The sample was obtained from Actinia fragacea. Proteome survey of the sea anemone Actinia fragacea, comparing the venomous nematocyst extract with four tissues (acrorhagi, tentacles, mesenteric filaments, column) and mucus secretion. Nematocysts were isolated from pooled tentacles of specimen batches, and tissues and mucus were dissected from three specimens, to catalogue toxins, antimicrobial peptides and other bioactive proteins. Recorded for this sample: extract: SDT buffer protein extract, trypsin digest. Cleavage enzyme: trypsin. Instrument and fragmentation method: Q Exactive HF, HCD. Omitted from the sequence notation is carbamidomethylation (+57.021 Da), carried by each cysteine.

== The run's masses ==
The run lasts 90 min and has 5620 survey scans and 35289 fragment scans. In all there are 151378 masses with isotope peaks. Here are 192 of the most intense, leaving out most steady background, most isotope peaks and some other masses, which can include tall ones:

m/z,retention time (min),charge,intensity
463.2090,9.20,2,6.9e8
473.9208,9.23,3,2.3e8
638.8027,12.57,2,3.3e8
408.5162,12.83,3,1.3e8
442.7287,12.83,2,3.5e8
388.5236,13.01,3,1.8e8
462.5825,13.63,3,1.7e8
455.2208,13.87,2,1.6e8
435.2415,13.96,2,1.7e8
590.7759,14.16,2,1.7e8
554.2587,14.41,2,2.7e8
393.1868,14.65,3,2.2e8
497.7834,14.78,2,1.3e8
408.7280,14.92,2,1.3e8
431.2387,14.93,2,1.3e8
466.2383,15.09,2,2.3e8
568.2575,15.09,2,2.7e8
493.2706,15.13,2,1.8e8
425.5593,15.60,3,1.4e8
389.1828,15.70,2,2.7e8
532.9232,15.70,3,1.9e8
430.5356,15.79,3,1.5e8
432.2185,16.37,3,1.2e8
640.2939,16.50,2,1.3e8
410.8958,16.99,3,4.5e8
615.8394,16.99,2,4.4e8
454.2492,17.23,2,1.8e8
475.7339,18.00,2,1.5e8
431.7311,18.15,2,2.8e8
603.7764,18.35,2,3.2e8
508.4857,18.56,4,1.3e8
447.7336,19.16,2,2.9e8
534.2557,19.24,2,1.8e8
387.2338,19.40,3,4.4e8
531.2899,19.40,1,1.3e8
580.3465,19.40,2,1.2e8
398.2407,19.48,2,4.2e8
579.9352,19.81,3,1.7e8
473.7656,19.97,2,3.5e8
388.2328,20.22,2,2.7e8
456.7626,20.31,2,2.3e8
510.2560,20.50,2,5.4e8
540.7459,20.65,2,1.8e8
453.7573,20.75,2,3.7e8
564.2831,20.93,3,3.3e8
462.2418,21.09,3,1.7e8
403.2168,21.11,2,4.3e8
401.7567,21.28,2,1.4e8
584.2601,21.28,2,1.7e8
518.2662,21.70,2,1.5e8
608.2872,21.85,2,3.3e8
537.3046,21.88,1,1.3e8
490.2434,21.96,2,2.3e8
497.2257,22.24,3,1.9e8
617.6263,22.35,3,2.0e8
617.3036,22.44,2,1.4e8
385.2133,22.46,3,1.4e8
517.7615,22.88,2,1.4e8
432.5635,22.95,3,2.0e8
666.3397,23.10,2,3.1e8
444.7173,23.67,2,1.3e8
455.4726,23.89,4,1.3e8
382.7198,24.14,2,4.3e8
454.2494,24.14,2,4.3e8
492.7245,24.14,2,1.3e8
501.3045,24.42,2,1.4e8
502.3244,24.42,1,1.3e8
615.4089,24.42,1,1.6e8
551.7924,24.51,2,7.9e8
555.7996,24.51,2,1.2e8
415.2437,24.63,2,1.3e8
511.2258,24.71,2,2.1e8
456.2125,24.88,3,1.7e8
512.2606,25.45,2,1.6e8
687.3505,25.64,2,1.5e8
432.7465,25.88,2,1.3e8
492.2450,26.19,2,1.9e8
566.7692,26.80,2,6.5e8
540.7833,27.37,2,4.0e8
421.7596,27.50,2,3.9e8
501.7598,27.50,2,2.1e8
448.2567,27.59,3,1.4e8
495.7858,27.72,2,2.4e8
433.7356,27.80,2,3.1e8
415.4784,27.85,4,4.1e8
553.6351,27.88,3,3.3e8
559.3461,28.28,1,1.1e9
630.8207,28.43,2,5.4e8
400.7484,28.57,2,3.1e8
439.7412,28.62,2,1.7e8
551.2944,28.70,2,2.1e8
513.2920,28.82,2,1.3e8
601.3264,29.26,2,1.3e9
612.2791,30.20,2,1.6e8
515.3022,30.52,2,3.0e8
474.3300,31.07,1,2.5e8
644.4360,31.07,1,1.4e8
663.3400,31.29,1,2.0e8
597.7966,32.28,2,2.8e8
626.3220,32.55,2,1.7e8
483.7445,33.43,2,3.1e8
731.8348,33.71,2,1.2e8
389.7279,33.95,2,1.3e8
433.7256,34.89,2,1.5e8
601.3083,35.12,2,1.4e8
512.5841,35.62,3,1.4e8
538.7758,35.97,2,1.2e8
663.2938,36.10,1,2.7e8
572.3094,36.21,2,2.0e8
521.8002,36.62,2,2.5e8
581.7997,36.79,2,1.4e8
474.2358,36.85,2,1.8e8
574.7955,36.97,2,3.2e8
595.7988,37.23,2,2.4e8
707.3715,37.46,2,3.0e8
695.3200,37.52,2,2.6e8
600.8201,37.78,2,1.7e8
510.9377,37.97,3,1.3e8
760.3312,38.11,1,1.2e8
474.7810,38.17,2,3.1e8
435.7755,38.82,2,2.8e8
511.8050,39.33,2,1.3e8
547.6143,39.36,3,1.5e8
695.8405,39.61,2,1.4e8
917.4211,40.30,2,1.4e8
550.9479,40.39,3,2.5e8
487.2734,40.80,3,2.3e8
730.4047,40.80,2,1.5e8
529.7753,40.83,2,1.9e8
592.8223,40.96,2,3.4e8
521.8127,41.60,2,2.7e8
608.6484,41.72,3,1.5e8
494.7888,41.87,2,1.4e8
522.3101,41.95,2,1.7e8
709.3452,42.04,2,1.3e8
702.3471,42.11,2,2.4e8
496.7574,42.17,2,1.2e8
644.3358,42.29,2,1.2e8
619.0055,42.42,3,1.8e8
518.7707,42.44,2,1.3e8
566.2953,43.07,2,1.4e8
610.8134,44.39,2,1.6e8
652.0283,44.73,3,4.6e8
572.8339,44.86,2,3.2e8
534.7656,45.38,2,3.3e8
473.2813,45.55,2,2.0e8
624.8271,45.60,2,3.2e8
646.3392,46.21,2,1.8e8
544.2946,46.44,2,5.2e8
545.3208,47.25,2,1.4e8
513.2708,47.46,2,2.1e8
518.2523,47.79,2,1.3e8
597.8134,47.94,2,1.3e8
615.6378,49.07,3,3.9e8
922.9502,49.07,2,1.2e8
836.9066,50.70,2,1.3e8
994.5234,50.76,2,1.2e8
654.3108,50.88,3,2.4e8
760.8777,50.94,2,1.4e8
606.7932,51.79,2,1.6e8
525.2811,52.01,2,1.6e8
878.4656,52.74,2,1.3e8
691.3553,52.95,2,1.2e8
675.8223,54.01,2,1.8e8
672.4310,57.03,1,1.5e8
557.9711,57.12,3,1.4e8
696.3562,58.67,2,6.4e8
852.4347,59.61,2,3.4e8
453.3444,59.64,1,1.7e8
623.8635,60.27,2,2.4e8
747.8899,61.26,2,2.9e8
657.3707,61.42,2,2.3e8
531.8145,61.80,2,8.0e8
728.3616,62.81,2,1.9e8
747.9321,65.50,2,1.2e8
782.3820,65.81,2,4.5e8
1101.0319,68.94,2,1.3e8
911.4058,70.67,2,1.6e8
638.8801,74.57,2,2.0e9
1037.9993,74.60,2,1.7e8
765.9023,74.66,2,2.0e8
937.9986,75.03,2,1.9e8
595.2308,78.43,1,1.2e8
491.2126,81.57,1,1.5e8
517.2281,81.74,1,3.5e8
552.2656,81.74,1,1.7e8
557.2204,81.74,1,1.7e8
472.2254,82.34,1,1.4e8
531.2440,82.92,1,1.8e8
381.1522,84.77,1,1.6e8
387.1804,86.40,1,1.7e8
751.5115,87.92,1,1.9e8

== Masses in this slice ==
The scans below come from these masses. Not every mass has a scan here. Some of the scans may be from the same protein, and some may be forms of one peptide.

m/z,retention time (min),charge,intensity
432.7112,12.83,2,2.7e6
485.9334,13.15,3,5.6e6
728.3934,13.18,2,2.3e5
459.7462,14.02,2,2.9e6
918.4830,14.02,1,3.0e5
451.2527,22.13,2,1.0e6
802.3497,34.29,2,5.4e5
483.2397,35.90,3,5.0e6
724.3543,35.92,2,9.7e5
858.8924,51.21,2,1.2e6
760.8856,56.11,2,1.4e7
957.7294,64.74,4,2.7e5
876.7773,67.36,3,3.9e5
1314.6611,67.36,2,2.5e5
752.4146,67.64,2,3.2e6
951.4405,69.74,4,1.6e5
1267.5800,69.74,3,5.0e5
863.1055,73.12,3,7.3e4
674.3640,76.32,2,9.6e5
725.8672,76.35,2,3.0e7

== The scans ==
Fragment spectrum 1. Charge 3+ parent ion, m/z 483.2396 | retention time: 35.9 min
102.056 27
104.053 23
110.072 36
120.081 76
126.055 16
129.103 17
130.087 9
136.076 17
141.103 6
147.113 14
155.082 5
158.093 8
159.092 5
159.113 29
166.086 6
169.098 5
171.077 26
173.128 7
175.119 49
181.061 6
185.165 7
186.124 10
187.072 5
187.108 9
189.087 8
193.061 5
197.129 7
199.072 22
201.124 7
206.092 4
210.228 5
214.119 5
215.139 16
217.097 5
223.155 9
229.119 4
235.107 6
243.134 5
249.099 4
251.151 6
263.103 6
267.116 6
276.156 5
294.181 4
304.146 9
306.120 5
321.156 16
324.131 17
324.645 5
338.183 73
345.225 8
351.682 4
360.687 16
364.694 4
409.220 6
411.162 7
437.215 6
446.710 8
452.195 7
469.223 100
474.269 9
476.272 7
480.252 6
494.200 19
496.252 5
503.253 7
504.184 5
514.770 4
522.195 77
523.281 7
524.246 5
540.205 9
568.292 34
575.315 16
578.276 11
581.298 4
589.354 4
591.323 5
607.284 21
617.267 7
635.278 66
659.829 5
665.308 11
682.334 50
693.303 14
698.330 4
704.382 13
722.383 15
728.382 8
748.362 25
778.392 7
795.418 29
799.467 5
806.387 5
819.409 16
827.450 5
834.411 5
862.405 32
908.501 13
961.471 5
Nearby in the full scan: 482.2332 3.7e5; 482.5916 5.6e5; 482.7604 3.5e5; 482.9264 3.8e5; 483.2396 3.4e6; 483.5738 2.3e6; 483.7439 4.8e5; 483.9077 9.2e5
Peak identities: 175.119 y1+ | 338.183 y2+ | 469.223 y3+ | 568.292 y4+ | 682.334 y5+ | 795.418 y6+ | 908.501 y7+ | 523.281 y8++ | 659.829 y11++ | 540.205 b5+ | 158.093 y1-NH3+ | 321.156 y2-NH3+ | 452.195 y3-NH3+ | 665.308 y5-NH3+ | 778.392 y6-NH3+ | 514.770 y8-NH3++ | 199.072 b2-H2O+ | 522.195 b5-H2O+ | 635.278 b6-H2O+ | 748.362 b7-H2O+ | 862.405 b8-H2O+ | 961.471 b9-H2O+ | 102.056 a1+ | 189.087 a2+ | 186.124 int(NV-CO) | 187.072 int(GE) | 214.119 int(NV) | 223.155 int(HI-CO) | 251.151 int(HI) | 306.120 int(GEH-H2O) | 324.131 int(GEH) | 411.162 int(SGEH) | 437.215 int(GEHI) | 104.053 immonium M | 110.072 immonium H | 136.076 immonium Y
Interpretation: ESGEHIINVMYR
Probability: 0.99

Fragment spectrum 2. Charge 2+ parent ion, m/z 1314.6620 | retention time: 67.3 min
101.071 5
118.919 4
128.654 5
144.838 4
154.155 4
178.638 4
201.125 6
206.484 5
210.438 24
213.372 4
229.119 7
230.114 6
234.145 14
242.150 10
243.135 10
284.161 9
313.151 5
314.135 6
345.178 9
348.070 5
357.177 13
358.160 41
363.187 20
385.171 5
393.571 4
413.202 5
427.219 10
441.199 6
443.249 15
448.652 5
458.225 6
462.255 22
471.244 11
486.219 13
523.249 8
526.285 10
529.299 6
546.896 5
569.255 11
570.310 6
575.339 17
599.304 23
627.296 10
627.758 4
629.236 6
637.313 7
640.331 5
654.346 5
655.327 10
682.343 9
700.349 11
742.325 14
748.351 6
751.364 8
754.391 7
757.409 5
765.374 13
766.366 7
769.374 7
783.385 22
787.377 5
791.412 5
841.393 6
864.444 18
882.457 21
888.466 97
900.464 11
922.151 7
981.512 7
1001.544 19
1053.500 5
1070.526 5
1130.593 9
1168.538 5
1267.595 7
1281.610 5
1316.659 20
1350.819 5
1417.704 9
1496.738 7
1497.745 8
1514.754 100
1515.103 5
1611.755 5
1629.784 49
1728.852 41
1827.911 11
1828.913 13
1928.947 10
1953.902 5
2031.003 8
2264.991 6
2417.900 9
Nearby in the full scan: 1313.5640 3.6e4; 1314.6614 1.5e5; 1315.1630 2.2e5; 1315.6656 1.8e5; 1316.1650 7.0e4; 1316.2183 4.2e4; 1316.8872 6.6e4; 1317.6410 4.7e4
Peak identities: 234.145 y2+ | 363.187 y3+ | 462.255 y4+ | 575.339 y5+ | 791.412 y7+ | 888.466 y8+ | 1001.544 y9+ | 1130.593 y10+ | 1316.659 y12+ | 1417.704 y13+ | 1514.754 y14+ | 1629.784 y15+ | 1728.852 y16+ | 1827.911 y17+ | 243.135 b2+ | 358.160 b3+ | 471.244 b4+ | 599.304 b5+ | 700.349 b6+ | 900.464 b8+ | 345.178 y3-H2O+ | 1496.738 y14-H2O+ | 1070.526 y20-H2O++ | 682.343 b6-H2O+ | 783.385 b7-H2O+ | 882.457 b8-H2O+ | 443.249 a4+ | 201.125 int(TV) | 229.119 int(DL) | 230.114 int(QT) | 242.150 int(LQ) | 314.135 int(DPT) | 357.177 int(DLQ) | 385.171 int(PTGE) | 413.202 int(VDPT) | 427.219 int(ELPS) | 458.225 int(DLQT) | 486.219 int(EDLQ) | 526.285 int(PSEIV) | 627.296 int(PTGEEL) | 655.327 int(PSEIVE) | 101.071 immonium Q | 1497.745 y14-H2O+ M+1 | 1828.913 y17+ M+1
Interpretation: IEDLQTTVVDPTGEELPSEIVESK
Probability: 0.99

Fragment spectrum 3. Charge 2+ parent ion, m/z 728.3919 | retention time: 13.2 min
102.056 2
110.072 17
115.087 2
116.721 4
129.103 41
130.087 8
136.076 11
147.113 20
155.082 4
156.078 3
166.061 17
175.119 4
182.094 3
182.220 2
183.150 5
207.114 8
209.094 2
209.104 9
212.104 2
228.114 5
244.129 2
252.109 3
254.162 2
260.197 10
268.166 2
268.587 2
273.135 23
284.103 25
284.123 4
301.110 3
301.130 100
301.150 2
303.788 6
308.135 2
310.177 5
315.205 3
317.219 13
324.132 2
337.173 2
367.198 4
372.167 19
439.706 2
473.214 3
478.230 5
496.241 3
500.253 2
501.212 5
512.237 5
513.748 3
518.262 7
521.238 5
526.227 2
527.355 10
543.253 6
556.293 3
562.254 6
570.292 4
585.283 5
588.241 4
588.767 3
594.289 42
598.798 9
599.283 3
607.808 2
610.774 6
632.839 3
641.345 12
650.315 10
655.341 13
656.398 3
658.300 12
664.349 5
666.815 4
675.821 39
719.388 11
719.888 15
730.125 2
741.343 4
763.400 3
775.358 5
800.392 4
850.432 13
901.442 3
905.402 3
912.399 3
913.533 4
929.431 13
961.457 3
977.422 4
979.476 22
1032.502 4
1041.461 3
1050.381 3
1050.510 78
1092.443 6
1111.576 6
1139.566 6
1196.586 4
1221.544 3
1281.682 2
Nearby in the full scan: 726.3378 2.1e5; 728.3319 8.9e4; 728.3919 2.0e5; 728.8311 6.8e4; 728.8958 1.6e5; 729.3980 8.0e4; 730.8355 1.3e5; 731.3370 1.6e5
Peak identities: 147.113 y1+ | 260.197 y2+ | 317.219 y3+ | 527.355 y5+ | 656.398 y6+ | 913.533 y8+ | 254.162 b2+ | 543.253 b5+ | 800.392 b7+ | 929.431 b8+ | 513.748 b9++ | 1139.566 b10+ | 570.292 b10++ | 1196.586 b11+ | 598.798 b11++ | 655.341 b12++ | 129.103 y1-H2O+ | 130.087 y1-NH3+ | 1281.682 y12-H2O+ | 641.345 y12-H2O++ | 526.227 b5-NH3+ | 912.399 b8-NH3+ | 901.442 a8+ | 1111.576 a10+ | 719.388 precursor-H2O++ | 719.888 precursor-NH3++ | 268.166 int(PIG) | 102.056 immonium E
Interpretation: RPSSDKEEPIGLK
Probability: 0.90

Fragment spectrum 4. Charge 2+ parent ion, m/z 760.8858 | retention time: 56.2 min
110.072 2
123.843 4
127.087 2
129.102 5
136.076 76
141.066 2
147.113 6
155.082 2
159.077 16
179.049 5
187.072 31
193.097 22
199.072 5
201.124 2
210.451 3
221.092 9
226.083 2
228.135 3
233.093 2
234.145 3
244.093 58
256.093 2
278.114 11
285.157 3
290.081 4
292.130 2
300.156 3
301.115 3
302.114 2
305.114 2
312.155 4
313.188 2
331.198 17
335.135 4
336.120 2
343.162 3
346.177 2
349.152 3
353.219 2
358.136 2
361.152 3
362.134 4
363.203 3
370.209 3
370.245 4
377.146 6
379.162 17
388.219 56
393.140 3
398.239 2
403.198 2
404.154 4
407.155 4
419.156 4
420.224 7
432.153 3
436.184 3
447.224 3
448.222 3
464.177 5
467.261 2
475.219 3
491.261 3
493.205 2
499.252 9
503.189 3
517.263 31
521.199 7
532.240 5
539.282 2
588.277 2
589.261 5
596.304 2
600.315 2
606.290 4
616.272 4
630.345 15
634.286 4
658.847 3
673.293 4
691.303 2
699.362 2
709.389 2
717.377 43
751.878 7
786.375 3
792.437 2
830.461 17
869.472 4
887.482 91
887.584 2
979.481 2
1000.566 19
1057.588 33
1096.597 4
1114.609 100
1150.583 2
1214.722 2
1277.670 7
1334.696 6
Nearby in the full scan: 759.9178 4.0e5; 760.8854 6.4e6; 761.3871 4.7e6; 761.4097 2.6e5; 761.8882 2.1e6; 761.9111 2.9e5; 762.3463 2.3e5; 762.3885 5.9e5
Peak identities: 147.113 y1+ | 234.145 y2+ | 331.198 y3+ | 388.219 y4+ | 517.263 y5+ | 630.345 y6+ | 717.377 y7+ | 830.461 y8+ | 887.482 y9+ | 1000.566 y10+ | 1057.588 y11+ | 1114.609 y12+ | 1277.670 y13+ | 1334.696 y14+ | 187.072 b2+ | 244.093 b3+ | 407.155 b4+ | 464.177 b5+ | 521.199 b6+ | 634.286 b7+ | 691.303 b8+ | 129.102 y1-H2O+ | 313.188 y3-H2O+ | 370.209 y4-H2O+ | 499.252 y5-H2O+ | 699.362 y7-H2O+ | 869.472 y9-H2O+ | 1096.597 y12-H2O+ | 658.847 y14-H2O++ | 226.083 b3-H2O+ | 503.189 b6-H2O+ | 616.272 b7-H2O+ | 673.293 b8-H2O+ | 786.375 b9-H2O+ | 159.077 a2+ | 379.162 a4+ | 436.184 a5+ | 493.205 a6+ | 606.290 a7+ | 751.878 precursor-H2O++ | 127.087 int(GP-CO) | 155.082 int(GP) | 193.097 int(GY-CO) | 201.124 int(LS) | 221.092 int(GY) | 228.135 int(GGL) | 278.114 int(GYG) | 285.157 int(GGLG) | 292.130 int(AGY) | 300.156 int(IEG) | 335.135 int(GYGG) | 349.152 int(AGYG) | 136.076 immonium Y
Interpretation: DAGYGGLGLSIEGPSK
Probability: 0.99

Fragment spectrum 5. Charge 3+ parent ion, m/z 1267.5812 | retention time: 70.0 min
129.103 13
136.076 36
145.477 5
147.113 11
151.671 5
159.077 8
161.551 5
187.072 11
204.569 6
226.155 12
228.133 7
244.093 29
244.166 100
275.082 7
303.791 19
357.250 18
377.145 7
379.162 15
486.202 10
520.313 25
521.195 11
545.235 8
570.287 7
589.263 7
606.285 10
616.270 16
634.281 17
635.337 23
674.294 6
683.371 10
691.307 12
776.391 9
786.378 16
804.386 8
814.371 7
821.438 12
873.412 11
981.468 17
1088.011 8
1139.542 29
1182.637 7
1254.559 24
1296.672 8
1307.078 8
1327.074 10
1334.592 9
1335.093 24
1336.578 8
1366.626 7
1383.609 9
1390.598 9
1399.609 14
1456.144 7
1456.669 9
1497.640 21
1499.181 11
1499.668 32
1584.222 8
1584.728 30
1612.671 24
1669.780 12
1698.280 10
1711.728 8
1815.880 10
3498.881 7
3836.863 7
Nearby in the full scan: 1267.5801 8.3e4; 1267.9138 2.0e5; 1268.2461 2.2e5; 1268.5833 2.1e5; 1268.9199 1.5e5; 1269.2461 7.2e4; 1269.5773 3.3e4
Compared with scan 4, this peptide measures about 2279.96 Da heavier. Recurring here: scan 4's b2+, b3+, b6+, b7+, b8+ and y1+.
Peak identities: 147.113 y1+ | 244.166 y2+ | 357.250 y3+ | 520.313 y4+ | 635.337 y5+ | 821.438 y7+ | 981.468 y8+ | 1139.542 y10+ | 1254.559 y11+ | 1383.609 y12+ | 1497.640 y13+ | 1612.671 y14+ | 1711.728 y15+ | 1334.592 y24++ | 1499.181 y27++ | 1584.222 y29++ | 187.072 b2+ | 244.093 b3+ | 521.195 b6+ | 634.281 b7+ | 691.307 b8+ | 804.386 b9+ | 1815.880 b19+ | 129.103 y1-H2O+ | 226.155 y2-H2O+ | 1390.598 y25-NH3++ | 616.270 b7-H2O+ | 786.378 b9-H2O+ | 873.412 b10-H2O+ | 159.077 a2+ | 606.285 a7+ | 776.391 a9+ | 228.133 int(IN) | 275.082 int(NC) | 136.076 immonium Y | 1335.093 y24++ M+1 | 1584.728 y29++ M+1
Interpretation: DAGYGGLGLSIEGPSKAEINCVDNEDGTCSVDYLPK
Probability: 0.99

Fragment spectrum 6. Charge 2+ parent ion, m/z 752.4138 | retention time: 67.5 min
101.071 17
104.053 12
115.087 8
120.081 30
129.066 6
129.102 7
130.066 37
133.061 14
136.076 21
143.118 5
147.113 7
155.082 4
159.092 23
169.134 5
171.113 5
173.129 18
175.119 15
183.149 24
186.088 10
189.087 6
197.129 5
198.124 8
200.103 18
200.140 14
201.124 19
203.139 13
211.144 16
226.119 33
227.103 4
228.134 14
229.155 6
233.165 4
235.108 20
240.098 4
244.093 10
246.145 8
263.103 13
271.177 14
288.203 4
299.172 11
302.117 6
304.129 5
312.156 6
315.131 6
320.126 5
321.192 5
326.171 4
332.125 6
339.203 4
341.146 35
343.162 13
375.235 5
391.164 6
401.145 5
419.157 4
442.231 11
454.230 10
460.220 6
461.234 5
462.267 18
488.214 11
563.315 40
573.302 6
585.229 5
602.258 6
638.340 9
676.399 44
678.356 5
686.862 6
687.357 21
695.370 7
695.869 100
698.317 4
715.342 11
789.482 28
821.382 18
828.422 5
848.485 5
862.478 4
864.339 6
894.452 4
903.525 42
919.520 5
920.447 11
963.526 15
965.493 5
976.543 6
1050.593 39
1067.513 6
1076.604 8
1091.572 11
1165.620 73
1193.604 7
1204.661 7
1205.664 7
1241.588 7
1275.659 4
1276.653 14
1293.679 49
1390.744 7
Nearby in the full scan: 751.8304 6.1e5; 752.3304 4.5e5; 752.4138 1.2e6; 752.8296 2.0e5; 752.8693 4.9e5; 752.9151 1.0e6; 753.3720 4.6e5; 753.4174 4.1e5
Peak identities: 175.119 y1+ | 288.203 y2+ | 375.235 y3+ | 462.267 y4+ | 563.315 y5+ | 676.399 y6+ | 789.482 y7+ | 903.525 y8+ | 1050.593 y9+ | 1165.620 y10+ | 1293.679 y11+ | 1390.744 y12+ | 695.869 y12++ | 211.144 b2+ | 339.203 b3+ | 454.230 b4+ | 715.342 b6+ | 828.422 b7+ | 271.177 y2-NH3+ | 1275.659 y11-H2O+ | 1276.653 y11-NH3+ | 638.340 y11-H2O++ | 686.862 y12-H2O++ | 687.357 y12-NH3++ | 321.192 b3-H2O+ | 698.317 b6-NH3+ | 183.149 a2+ | 173.129 int(SL-CO) | 189.087 int(TS) | 198.124 int(PQ-CO) | 200.140 int(NL-CO) | 201.124 int(SL) | 226.119 int(PQ) | 228.134 int(NL) | 235.108 int(DF-CO) | 244.093 int(QD) | 263.103 int(DF) | 341.146 int(PQD) | 391.164 int(QDF) | 488.214 int(PQDF) | 602.258 int(PQDFN) | 101.071 immonium Q | 120.081 immonium F
Interpretation: LPQDFNLLTSSLR
Probability: 0.99

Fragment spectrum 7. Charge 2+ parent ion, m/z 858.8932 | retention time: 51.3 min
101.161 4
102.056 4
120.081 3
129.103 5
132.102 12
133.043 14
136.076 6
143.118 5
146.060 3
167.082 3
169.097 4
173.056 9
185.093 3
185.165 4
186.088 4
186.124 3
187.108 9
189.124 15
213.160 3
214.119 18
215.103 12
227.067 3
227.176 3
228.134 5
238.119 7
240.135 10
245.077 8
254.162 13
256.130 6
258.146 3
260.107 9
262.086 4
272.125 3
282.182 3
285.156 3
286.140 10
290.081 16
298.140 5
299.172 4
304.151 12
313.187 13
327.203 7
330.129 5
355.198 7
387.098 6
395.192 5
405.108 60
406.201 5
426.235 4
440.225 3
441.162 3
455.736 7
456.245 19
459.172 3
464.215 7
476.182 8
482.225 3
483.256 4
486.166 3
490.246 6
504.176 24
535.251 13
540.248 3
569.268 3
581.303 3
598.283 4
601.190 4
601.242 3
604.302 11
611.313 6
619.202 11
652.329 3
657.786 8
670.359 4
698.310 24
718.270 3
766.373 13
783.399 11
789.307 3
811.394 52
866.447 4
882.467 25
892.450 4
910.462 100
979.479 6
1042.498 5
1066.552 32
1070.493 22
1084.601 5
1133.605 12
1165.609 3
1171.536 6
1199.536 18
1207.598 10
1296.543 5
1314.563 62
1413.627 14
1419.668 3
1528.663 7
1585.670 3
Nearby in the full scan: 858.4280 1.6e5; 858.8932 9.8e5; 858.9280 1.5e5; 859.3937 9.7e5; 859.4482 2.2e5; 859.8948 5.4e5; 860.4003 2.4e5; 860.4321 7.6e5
Peak identities: 132.102 y1+ | 189.124 y2+ | 304.151 y3+ | 254.162 b2+ | 440.225 b4+ | 569.268 b5+ | 698.310 b6+ | 811.394 b7+ | 406.201 b7++ | 910.462 b8+ | 455.736 b8++ | 1070.493 b9+ | 1199.536 b10+ | 1314.563 b11+ | 657.786 b11++ | 1413.627 b12+ | 1528.663 b13+ | 1585.670 b14+ | 286.140 y3-H2O+ | 789.307 y7-H2O+ | 892.450 b8-H2O+ | 1296.543 b11-H2O+ | 783.399 a7+ | 882.467 a8+ | 1042.498 a9+ | 1171.536 a10+ | 173.056 int(DG) | 185.165 int(IV-CO) | 187.108 int(DV-CO) | 213.160 int(IV) | 215.103 int(DV) | 227.067 int(ED-H2O) | 245.077 int(ED) | 260.107 int(VC) | 262.086 int(CE-CO) | 272.125 int(VDG) | 290.081 int(CE) | 330.129 int(DVD) | 387.098 int(CED-H2O) | 405.108 int(CED) | 459.172 int(EDVD) | 504.176 int(VCED) | 102.056 immonium E | 133.043 immonium C(cam)
Interpretation: RPGEEEIVCEDVDGL
Probability: 0.99

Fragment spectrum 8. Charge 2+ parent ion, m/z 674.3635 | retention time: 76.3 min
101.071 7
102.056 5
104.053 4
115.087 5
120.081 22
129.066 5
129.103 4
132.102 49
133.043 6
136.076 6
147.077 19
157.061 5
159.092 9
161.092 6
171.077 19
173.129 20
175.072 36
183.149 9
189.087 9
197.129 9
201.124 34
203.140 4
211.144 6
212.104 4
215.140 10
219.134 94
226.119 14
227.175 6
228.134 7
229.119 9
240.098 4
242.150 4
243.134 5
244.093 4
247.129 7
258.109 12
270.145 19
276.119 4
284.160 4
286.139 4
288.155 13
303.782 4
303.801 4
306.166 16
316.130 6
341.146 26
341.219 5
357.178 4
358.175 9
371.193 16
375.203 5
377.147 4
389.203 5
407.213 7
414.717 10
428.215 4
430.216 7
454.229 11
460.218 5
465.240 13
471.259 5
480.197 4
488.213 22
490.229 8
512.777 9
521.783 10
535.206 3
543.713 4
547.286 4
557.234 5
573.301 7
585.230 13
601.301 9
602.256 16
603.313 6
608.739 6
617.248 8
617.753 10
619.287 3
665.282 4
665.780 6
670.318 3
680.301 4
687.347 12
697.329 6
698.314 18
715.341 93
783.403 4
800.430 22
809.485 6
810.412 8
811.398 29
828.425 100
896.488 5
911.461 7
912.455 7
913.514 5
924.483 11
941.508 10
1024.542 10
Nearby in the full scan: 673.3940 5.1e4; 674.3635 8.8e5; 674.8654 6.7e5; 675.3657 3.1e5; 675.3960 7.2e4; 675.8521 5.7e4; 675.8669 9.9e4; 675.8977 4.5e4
Against scan 6, this peptide measures about 156.10 Da lighter. Shared peaks include that scan's b2+, b4+, b6+ and b7+. Moved by the same mass: scan 6's y2+ to 132.102 (y1+ here), y3+ to 219.134 (y2+ here), y4+ to 306.166 (y3+ here), y5+ to 407.213 (y4+ here).
Peak identities: 132.102 y1+ | 219.134 y2+ | 306.166 y3+ | 407.213 y4+ | 211.144 b2+ | 454.229 b4+ | 601.301 b5+ | 715.341 b6+ | 828.425 b7+ | 941.508 b8+ | 201.124 y2-H2O+ | 288.155 y3-H2O+ | 389.203 y4-H2O+ | 697.329 b6-H2O+ | 698.314 b6-NH3+ | 810.412 b7-H2O+ | 811.398 b7-NH3+ | 924.483 b8-NH3+ | 1024.542 b9-H2O+ | 183.149 a2+ | 573.301 a5+ | 687.347 a6+ | 800.430 a7+ | 913.514 a8+ | 147.077 int(SS-CO) | 157.061 int(SS-H2O) | 161.092 int(TS-CO) | 171.077 int(TS-H2O) | 175.072 int(SS) | 189.087 int(TS) | 197.129 int(LT-H2O) | 215.140 int(LT) | 226.119 int(PQ) | 227.175 int(LL) | 228.134 int(NL) | 244.093 int(QD) | 258.109 int(TSS-H2O) | 276.119 int(TSS) | 341.146 int(PQD) | 341.219 int(NLL) | 375.203 int(FNL) | 377.147 int(DFN) | 488.213 int(PQDF) | 490.229 int(DFNL) | 602.256 int(PQDFN) | 101.071 immonium Q | 120.081 immonium F
Interpretation: LPQDFNLLTSSL
Probability: 0.99

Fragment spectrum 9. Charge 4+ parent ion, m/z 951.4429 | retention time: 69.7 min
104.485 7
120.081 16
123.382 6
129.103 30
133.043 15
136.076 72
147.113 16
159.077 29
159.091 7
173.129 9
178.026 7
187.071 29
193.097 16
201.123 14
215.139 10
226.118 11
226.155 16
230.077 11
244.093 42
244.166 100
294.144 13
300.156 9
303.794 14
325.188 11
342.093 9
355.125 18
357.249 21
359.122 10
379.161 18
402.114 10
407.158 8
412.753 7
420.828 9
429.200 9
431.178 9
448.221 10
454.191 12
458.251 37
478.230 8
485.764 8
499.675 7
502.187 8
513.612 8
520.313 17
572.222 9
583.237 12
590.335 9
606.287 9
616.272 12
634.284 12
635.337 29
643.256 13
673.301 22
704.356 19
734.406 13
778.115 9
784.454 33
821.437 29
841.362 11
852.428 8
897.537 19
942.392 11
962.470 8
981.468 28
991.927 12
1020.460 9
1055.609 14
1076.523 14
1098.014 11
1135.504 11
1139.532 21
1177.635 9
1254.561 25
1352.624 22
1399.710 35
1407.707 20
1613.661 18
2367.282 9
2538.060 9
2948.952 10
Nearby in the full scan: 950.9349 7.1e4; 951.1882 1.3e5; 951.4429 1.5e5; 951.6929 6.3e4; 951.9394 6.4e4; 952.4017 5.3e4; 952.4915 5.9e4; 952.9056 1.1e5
Peak identities: 147.113 y1+ | 244.166 y2+ | 357.249 y3+ | 520.313 y4+ | 635.337 y5+ | 734.406 y6+ | 821.437 y7+ | 981.468 y8+ | 1139.532 y10+ | 1254.561 y11+ | 187.071 b2+ | 244.093 b3+ | 407.158 b4+ | 634.284 b7+ | 129.103 y1-H2O+ | 226.155 y2-H2O+ | 616.272 b7-H2O+ | 673.301 b8-H2O+ | 159.077 a2+ | 379.161 a4+ | 606.287 a7+ | 300.156 int(IEG) | 359.122 int(DNE) | 133.043 immonium C(cam) | 136.076 immonium Y
Interpretation: DAGYGGLGLSIEGPSKAEINCVDNEDGTCSVDYLPK selected as M+2
Probability: 0.70
Close rivals: DAGYGGLGLSIEGPSKAEINCVDN[+0.9840]EDGTCSVDYLPK selected as M+1 (0.15)

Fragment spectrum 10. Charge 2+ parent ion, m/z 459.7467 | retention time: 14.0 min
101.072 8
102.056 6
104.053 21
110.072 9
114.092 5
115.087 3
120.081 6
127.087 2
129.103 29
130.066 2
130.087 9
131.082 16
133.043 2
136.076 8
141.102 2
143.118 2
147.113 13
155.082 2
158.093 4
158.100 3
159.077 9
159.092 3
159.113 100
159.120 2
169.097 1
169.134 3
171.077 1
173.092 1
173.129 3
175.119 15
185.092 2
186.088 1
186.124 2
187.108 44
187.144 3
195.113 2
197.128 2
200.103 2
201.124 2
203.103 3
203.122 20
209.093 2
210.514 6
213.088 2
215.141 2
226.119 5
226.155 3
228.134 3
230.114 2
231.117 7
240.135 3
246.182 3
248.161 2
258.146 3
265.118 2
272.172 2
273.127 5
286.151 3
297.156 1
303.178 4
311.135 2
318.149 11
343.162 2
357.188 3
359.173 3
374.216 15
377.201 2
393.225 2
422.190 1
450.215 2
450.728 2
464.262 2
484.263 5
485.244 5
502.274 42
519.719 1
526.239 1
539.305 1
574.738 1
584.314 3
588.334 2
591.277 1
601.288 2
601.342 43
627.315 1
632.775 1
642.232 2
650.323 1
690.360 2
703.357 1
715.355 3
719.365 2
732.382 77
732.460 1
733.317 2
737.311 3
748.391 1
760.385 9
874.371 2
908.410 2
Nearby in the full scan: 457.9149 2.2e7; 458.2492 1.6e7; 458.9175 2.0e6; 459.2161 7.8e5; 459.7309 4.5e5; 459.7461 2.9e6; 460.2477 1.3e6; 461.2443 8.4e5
Peak identities: 175.119 y1+ | 303.178 y2+ | 374.216 y3+ | 502.274 y4+ | 601.342 y5+ | 732.382 y6+ | 187.108 b2+ | 318.149 b3+ | 158.093 y1-NH3+ | 286.151 y2-NH3+ | 357.188 y3-NH3+ | 484.263 y4-H2O+ | 485.244 y4-NH3+ | 584.314 y5-NH3+ | 715.355 y6-NH3+ | 169.097 b2-H2O+ | 159.113 a2+ | 200.103 int(QA) | 203.122 int(VM-CO) | 228.134 int(VQ) | 231.117 int(VM) | 359.173 int(MVQ) | 101.072 immonium Q | 104.053 immonium M
Interpretation: SVMVQAQR
Probability: 0.99

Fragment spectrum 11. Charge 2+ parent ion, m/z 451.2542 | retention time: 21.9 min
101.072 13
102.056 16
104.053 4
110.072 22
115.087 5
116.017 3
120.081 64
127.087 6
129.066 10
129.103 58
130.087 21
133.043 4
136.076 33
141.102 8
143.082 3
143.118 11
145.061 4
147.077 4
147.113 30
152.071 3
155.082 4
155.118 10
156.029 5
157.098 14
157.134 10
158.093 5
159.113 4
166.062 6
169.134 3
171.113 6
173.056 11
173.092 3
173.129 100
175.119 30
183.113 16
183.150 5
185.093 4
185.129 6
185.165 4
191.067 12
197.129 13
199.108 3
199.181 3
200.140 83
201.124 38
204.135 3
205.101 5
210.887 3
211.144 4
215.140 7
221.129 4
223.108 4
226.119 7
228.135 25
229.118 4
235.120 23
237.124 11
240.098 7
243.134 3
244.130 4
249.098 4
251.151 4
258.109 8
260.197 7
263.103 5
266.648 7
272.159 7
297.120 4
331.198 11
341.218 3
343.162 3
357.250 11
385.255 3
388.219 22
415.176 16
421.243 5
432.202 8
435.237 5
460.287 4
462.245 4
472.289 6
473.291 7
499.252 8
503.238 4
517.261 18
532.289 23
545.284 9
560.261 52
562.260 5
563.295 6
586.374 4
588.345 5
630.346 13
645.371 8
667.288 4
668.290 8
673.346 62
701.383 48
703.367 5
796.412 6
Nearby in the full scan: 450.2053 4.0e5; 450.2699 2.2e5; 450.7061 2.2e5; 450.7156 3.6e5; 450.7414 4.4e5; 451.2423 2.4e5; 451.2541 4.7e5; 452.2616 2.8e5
Peak identities: 147.113 y1+ | 331.198 y3+ | 388.219 y4+ | 517.261 y5+ | 630.346 y6+ | 701.383 y7+ | 201.124 b2+ | 272.159 b3+ | 129.103 y1-H2O+ | 130.087 y1-NH3+ | 499.252 y5-H2O+ | 183.113 b2-H2O+ | 173.129 a2+ | 102.056 immonium E
Interpretation: SLAIEGPSK
Probability: 0.99

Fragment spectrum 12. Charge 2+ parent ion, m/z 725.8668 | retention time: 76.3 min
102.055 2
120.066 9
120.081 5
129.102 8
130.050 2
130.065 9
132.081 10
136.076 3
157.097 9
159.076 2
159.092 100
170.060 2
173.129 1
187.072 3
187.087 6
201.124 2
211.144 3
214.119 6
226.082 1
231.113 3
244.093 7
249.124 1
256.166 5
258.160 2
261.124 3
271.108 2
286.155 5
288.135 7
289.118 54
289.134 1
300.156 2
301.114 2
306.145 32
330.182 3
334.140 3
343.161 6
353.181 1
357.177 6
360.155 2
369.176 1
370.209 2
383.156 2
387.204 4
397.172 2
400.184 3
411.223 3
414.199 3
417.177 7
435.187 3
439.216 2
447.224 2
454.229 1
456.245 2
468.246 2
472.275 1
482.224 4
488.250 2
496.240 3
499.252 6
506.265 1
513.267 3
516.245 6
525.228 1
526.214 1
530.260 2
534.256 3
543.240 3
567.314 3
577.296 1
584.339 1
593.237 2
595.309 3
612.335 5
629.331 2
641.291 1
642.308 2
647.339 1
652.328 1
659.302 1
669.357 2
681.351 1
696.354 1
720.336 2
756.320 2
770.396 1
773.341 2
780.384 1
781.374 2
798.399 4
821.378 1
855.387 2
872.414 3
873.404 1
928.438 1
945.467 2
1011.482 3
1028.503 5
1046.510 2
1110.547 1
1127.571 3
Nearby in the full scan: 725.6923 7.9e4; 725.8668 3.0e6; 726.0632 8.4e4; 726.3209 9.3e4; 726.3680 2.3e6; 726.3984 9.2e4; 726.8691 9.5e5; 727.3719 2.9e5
Peak identities: 120.066 y1+ | 306.145 y2+ | 506.265 y4+ | 157.097 b2+ | 256.166 b3+ | 370.209 b4+ | 499.252 b5+ | 612.335 b6+ | 669.357 b7+ | 798.399 b8+ | 945.467 b9+ | 1046.510 b10+ | 102.055 y1-H2O+ | 288.135 y2-H2O+ | 387.204 y3-H2O+ | 488.250 y4-H2O+ | 821.378 y7-H2O+ | 353.181 b4-NH3+ | 482.224 b5-NH3+ | 595.309 b6-NH3+ | 652.328 b7-NH3+ | 780.384 b8-H2O+ | 781.374 b8-NH3+ | 928.438 b9-NH3+ | 1028.503 b10-H2O+ | 1127.571 b11-H2O+ | 129.102 a2+ | 584.339 a6+ | 159.076 int(GE-CO) | 173.129 int(TV-CO) | 187.072 int(GE) | 201.124 int(TV) | 214.119 int(VN) | 226.082 int(NE-H2O) | 231.113 int(FT-H2O) | 244.093 int(NE) | 249.124 int(FT) | 258.160 int(VW-CO) | 286.155 int(VW) | 300.156 int(ELG) | 334.140 int(GEF) | 343.161 int(VNE) | 357.177 int(NEL) | 414.199 int(NELG) | 435.187 int(GEFT) | 447.224 int(LGEF) | 456.245 int(VNEL) | 120.081 immonium F | 159.092 immonium W
Interpretation: GVVNELGEFTVWT
Probability: 0.99

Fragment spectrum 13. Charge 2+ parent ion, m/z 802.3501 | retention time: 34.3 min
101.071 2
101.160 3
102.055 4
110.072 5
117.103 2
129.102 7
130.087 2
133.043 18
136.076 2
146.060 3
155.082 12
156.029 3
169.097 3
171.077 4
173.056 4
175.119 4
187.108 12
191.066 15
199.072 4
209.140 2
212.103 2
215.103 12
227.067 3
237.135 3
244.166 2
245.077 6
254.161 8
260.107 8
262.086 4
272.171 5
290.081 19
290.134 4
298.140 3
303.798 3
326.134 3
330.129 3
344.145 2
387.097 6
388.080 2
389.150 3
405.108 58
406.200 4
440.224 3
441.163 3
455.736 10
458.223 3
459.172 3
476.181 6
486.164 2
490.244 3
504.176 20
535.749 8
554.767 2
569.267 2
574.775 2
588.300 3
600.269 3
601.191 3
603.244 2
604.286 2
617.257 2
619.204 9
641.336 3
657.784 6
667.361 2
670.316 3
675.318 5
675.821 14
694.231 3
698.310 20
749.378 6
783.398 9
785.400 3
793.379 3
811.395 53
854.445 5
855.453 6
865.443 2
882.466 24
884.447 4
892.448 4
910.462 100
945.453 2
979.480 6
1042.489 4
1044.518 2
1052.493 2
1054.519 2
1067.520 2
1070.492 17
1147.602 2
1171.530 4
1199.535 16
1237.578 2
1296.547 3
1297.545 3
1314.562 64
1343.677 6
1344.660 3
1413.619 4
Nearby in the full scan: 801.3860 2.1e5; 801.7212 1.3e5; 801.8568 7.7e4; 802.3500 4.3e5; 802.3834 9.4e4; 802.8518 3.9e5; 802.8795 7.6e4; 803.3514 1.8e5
Relative to scan 7, the neutral mass is about 113.09 Da lighter. The peaks in common include scan 7's b7++, b8+, b8++, b9+, b10+, b11+, b11++ and b12+. Shifted by that mass: scan 7's y3+ to 191.066 (y2+ here).
Peak identities: 191.066 y2+ | 290.134 y3+ | 694.231 y6+ | 254.161 b2+ | 440.224 b4+ | 569.267 b5+ | 698.310 b6+ | 811.395 b7+ | 406.200 b7++ | 910.462 b8+ | 455.736 b8++ | 1070.492 b9+ | 535.749 b9++ | 1199.535 b10+ | 600.269 b10++ | 1314.562 b11+ | 657.784 b11++ | 1413.619 b12+ | 173.056 y2-H2O+ | 237.135 b2-NH3+ | 793.379 b7-H2O+ | 892.448 b8-H2O+ | 1296.547 b11-H2O+ | 1297.545 b11-NH3+ | 670.316 a6+ | 783.398 a7+ | 882.466 a8+ | 155.082 int(PG) | 187.108 int(DV-CO) | 215.103 int(DV) | 227.067 int(ED-H2O) | 245.077 int(ED) | 260.107 int(VC) | 262.086 int(CE-CO) | 290.081 int(CE) | 326.134 int(EDV-H2O) | 330.129 int(DVD) | 344.145 int(EDV) | 387.097 int(CED-H2O) | 389.150 int(VCE) | 405.108 int(CED) | 459.172 int(EDVD) | 504.176 int(VCED) | 102.055 immonium E | 133.043 immonium C(cam)
Interpretation: RPGEEEIVCEDVDG
Probability: 0.99

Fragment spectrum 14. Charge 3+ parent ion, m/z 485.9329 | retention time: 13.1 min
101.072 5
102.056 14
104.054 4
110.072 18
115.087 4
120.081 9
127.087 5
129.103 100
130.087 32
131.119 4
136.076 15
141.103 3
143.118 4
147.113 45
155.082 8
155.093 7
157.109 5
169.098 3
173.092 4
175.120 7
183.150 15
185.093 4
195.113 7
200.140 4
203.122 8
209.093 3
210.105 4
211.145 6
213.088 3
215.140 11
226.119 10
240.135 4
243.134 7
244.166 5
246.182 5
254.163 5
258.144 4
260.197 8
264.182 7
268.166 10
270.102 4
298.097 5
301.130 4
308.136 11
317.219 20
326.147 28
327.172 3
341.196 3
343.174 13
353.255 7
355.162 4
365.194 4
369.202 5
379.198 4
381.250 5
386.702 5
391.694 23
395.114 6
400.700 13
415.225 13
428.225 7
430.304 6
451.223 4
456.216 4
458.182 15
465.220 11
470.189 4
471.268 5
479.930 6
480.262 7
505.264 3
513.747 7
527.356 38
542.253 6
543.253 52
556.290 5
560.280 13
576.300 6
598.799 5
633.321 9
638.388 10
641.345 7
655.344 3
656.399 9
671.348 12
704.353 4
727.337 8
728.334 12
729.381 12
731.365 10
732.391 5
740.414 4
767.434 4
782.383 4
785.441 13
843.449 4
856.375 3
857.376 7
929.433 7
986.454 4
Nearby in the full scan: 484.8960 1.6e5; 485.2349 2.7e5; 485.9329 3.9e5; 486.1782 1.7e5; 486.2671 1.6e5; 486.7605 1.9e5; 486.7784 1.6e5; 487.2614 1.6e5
The same neutral mass as scan 3, in a different charge state and at about the same time. The peaks in common include scan 3's b9++, b11++, b12++, y1+, y2+, y3+, y5+ and y6+.
Peak identities: 147.113 y1+ | 260.197 y2+ | 317.219 y3+ | 430.304 y4+ | 527.356 y5+ | 264.182 y5++ | 656.399 y6+ | 785.441 y7+ | 254.163 b2+ | 341.196 b3+ | 428.225 b4+ | 543.253 b5+ | 671.348 b6+ | 400.700 b7++ | 929.433 b8+ | 465.220 b8++ | 513.747 b9++ | 598.799 b11++ | 655.344 b12++ | 129.103 y1-H2O+ | 130.087 y1-NH3+ | 638.388 y6-H2O+ | 767.434 y7-H2O+ | 641.345 y12-H2O++ | 327.172 b6-H2O++ | 782.383 b7-H2O+ | 391.694 b7-H2O++ | 456.216 b8-H2O++ | 479.930 precursor-H2O+++ | 268.166 int(PIG) | 381.250 int(PIGL) | 102.056 immonium E | 480.262 precursor-H2O+++ M+1
Interpretation: RPSSDKEEPIGLK
Probability: 0.99

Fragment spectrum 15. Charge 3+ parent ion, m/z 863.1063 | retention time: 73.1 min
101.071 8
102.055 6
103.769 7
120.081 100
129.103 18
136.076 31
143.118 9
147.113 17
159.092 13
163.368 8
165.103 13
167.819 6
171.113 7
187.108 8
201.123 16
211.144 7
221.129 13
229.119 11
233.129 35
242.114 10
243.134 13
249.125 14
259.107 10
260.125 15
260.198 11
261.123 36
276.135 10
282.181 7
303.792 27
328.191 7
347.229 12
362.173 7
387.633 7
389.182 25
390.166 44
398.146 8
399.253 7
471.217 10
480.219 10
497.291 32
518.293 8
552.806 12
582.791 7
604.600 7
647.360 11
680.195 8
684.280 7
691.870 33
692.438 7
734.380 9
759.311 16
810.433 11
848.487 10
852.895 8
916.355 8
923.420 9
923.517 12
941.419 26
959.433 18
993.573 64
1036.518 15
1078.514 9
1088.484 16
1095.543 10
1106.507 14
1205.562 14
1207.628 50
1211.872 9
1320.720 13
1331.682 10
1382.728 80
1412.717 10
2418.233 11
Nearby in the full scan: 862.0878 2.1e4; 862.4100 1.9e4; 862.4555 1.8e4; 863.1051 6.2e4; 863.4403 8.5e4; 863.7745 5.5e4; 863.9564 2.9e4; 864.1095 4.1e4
Peak identities: 147.113 y1+ | 260.198 y2+ | 347.229 y3+ | 993.573 y9+ | 497.291 y9++ | 1382.728 y12+ | 691.870 y12++ | 759.311 b8+ | 959.433 b10+ | 1106.507 b11+ | 1205.562 b12+ | 129.103 y1-H2O+ | 692.438 y6-H2O+ | 552.806 y10-H2O++ | 684.280 b7-H2O+ | 941.419 b10-H2O+ | 1088.484 b11-H2O+ | 187.108 a2+ | 143.118 int(LG-CO) | 171.113 int(LG) | 201.123 int(SL) | 221.129 int(TF-CO) | 233.129 int(PY-CO) | 249.125 int(TF) | 261.123 int(PY) | 390.166 int(PYE) | 102.055 immonium E | 120.081 immonium F | 136.076 immonium Y
Interpretation: VN[+0.9840]DDGSLGVTFVPYEPGEHLISIK
Probability: 0.85

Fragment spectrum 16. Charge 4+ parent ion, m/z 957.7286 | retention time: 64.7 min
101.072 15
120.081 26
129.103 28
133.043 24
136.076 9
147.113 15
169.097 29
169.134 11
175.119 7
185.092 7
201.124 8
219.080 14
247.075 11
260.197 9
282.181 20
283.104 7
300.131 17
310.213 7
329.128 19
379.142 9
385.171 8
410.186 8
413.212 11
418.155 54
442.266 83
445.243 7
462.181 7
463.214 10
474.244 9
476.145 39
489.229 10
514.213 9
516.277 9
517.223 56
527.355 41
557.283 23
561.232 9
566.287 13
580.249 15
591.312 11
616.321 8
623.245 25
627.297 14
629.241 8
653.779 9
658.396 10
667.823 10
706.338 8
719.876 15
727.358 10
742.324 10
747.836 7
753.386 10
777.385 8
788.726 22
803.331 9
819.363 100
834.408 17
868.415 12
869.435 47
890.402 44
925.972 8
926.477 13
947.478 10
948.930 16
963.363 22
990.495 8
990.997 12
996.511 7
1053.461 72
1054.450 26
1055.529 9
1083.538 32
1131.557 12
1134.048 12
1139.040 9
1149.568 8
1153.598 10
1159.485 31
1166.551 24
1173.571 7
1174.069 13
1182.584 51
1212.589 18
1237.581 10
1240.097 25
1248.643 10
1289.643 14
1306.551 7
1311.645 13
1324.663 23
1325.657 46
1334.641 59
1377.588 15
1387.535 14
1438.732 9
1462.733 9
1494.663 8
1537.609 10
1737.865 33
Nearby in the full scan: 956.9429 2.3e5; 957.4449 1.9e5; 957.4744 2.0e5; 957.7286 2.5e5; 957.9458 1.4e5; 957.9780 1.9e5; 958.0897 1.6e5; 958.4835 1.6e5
Peak identities: 175.119 y1+ | 753.386 y6+ | 868.415 y7+ | 996.511 y8+ | 1083.538 y9+ | 1212.589 y10+ | 1311.645 y11+ | 777.385 y13++ | 1737.865 y15+ | 869.435 y15++ | 925.972 y16++ | 990.495 y17++ | 1134.048 y20++ | 1182.584 y21++ | 788.726 y21+++ | 1240.097 y22++ | 1289.643 y23++ | 591.312 b5+ | 706.338 b6+ | 947.478 b8+ | 474.244 b8++ | 1149.568 b10+ | 1248.643 b11+ | 1462.733 b13+ | 1173.571 y21-H2O++ | 1174.069 y21-NH3++ | 445.243 b4-NH3+ | 1131.557 b10-H2O+ | 566.287 b10-H2O++ | 616.321 b11-NH3++ | 385.171 int(PTGE) | 514.213 int(PTGEE) | 627.297 int(PTGEEL) | 101.072 immonium Q | 136.076 immonium Y | 926.477 y16++ M+1 | 990.997 y17++ M+1
Interpretation: GYKIEDLQTTVVDPTGEELPSEIVESKDNSYTIR selected as M+2
Probability: 0.99

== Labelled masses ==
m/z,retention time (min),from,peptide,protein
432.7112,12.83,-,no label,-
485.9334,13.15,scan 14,RPSSDKEEPIGLK,Filamin-A-like (A0A6P8IWE9)
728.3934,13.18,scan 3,RPSSDKEEPIGLK,Filamin-A-like (A0A6P8IWE9)
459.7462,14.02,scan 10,SVMVQAQR,Filamin-A-like (A0A6P8IWE9)
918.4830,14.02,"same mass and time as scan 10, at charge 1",SVMVQAQR,Filamin-A-like (A0A6P8IWE9)
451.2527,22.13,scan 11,SLAIEGPSK,Filamin-A-like (A0A6P8IWE9)
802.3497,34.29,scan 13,RPGEEEIVCEDVDG,Filamin-A-like (A0A6P8IWE9)
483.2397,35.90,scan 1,ESGEHIINVMYR,Filamin-A-like (A0A6P8IWE9)
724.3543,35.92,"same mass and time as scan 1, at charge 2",ESGEHIINVMYR,Filamin-A-like (A0A6P8IWE9)
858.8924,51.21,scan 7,RPGEEEIVCEDVDGL,Filamin-A-like (A0A6P8IWE9)
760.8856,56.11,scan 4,DAGYGGLGLSIEGPSK,Filamin-A-like (A0A6P8IWE9)
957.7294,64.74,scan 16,GYKIEDLQTTVVDPTGEELPSEIVESKDNSYTIR selected as M+2,Filamin-A-like (A0A6P8IWE9)
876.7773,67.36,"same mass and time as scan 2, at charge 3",IEDLQTTVVDPTGEELPSEIVESK,Filamin-A-like (A0A6P8IWE9)
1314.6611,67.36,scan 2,IEDLQTTVVDPTGEELPSEIVESK,Filamin-A-like (A0A6P8IWE9)
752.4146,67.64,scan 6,LPQDFNLLTSSLR,Filamin-A-like (A0A6P8IWE9)
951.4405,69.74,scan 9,DAGYGGLGLSIEGPSKAEINCVDNEDGTCSVDYLPK selected as M+2 (uncertain),Filamin-A-like (A0A6P8IWE9)
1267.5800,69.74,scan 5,DAGYGGLGLSIEGPSKAEINCVDNEDGTCSVDYLPK,Filamin-A-like (A0A6P8IWE9)
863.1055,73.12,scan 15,VN[+0.9840]DDGSLGVTFVPYEPGEHLISIK,Filamin-A-like (A0A6P8IWE9)
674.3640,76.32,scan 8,LPQDFNLLTSSL,Filamin-A-like (A0A6P8IWE9)
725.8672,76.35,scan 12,GVVNELGEFTVWT,Filamin-A-like (A0A6P8IWE9)

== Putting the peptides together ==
- Scans 1, 2, 3, 4, 5, 6, 7, 8, 9, 10, 11, 12, 13, 14, 15 and 16: 14 peptides of Filamin-A-like (LOC116305872, A0A6P8IWE9, Actinia tenebrosa). These scans cover residues 1650-1658, 1757-1780, 1792-1799, 1921-1933, 2263-2275, 2362-2397, 2424-2438, 2472-2505, 2510-2521 and 2555-2567 of its 2923 residues.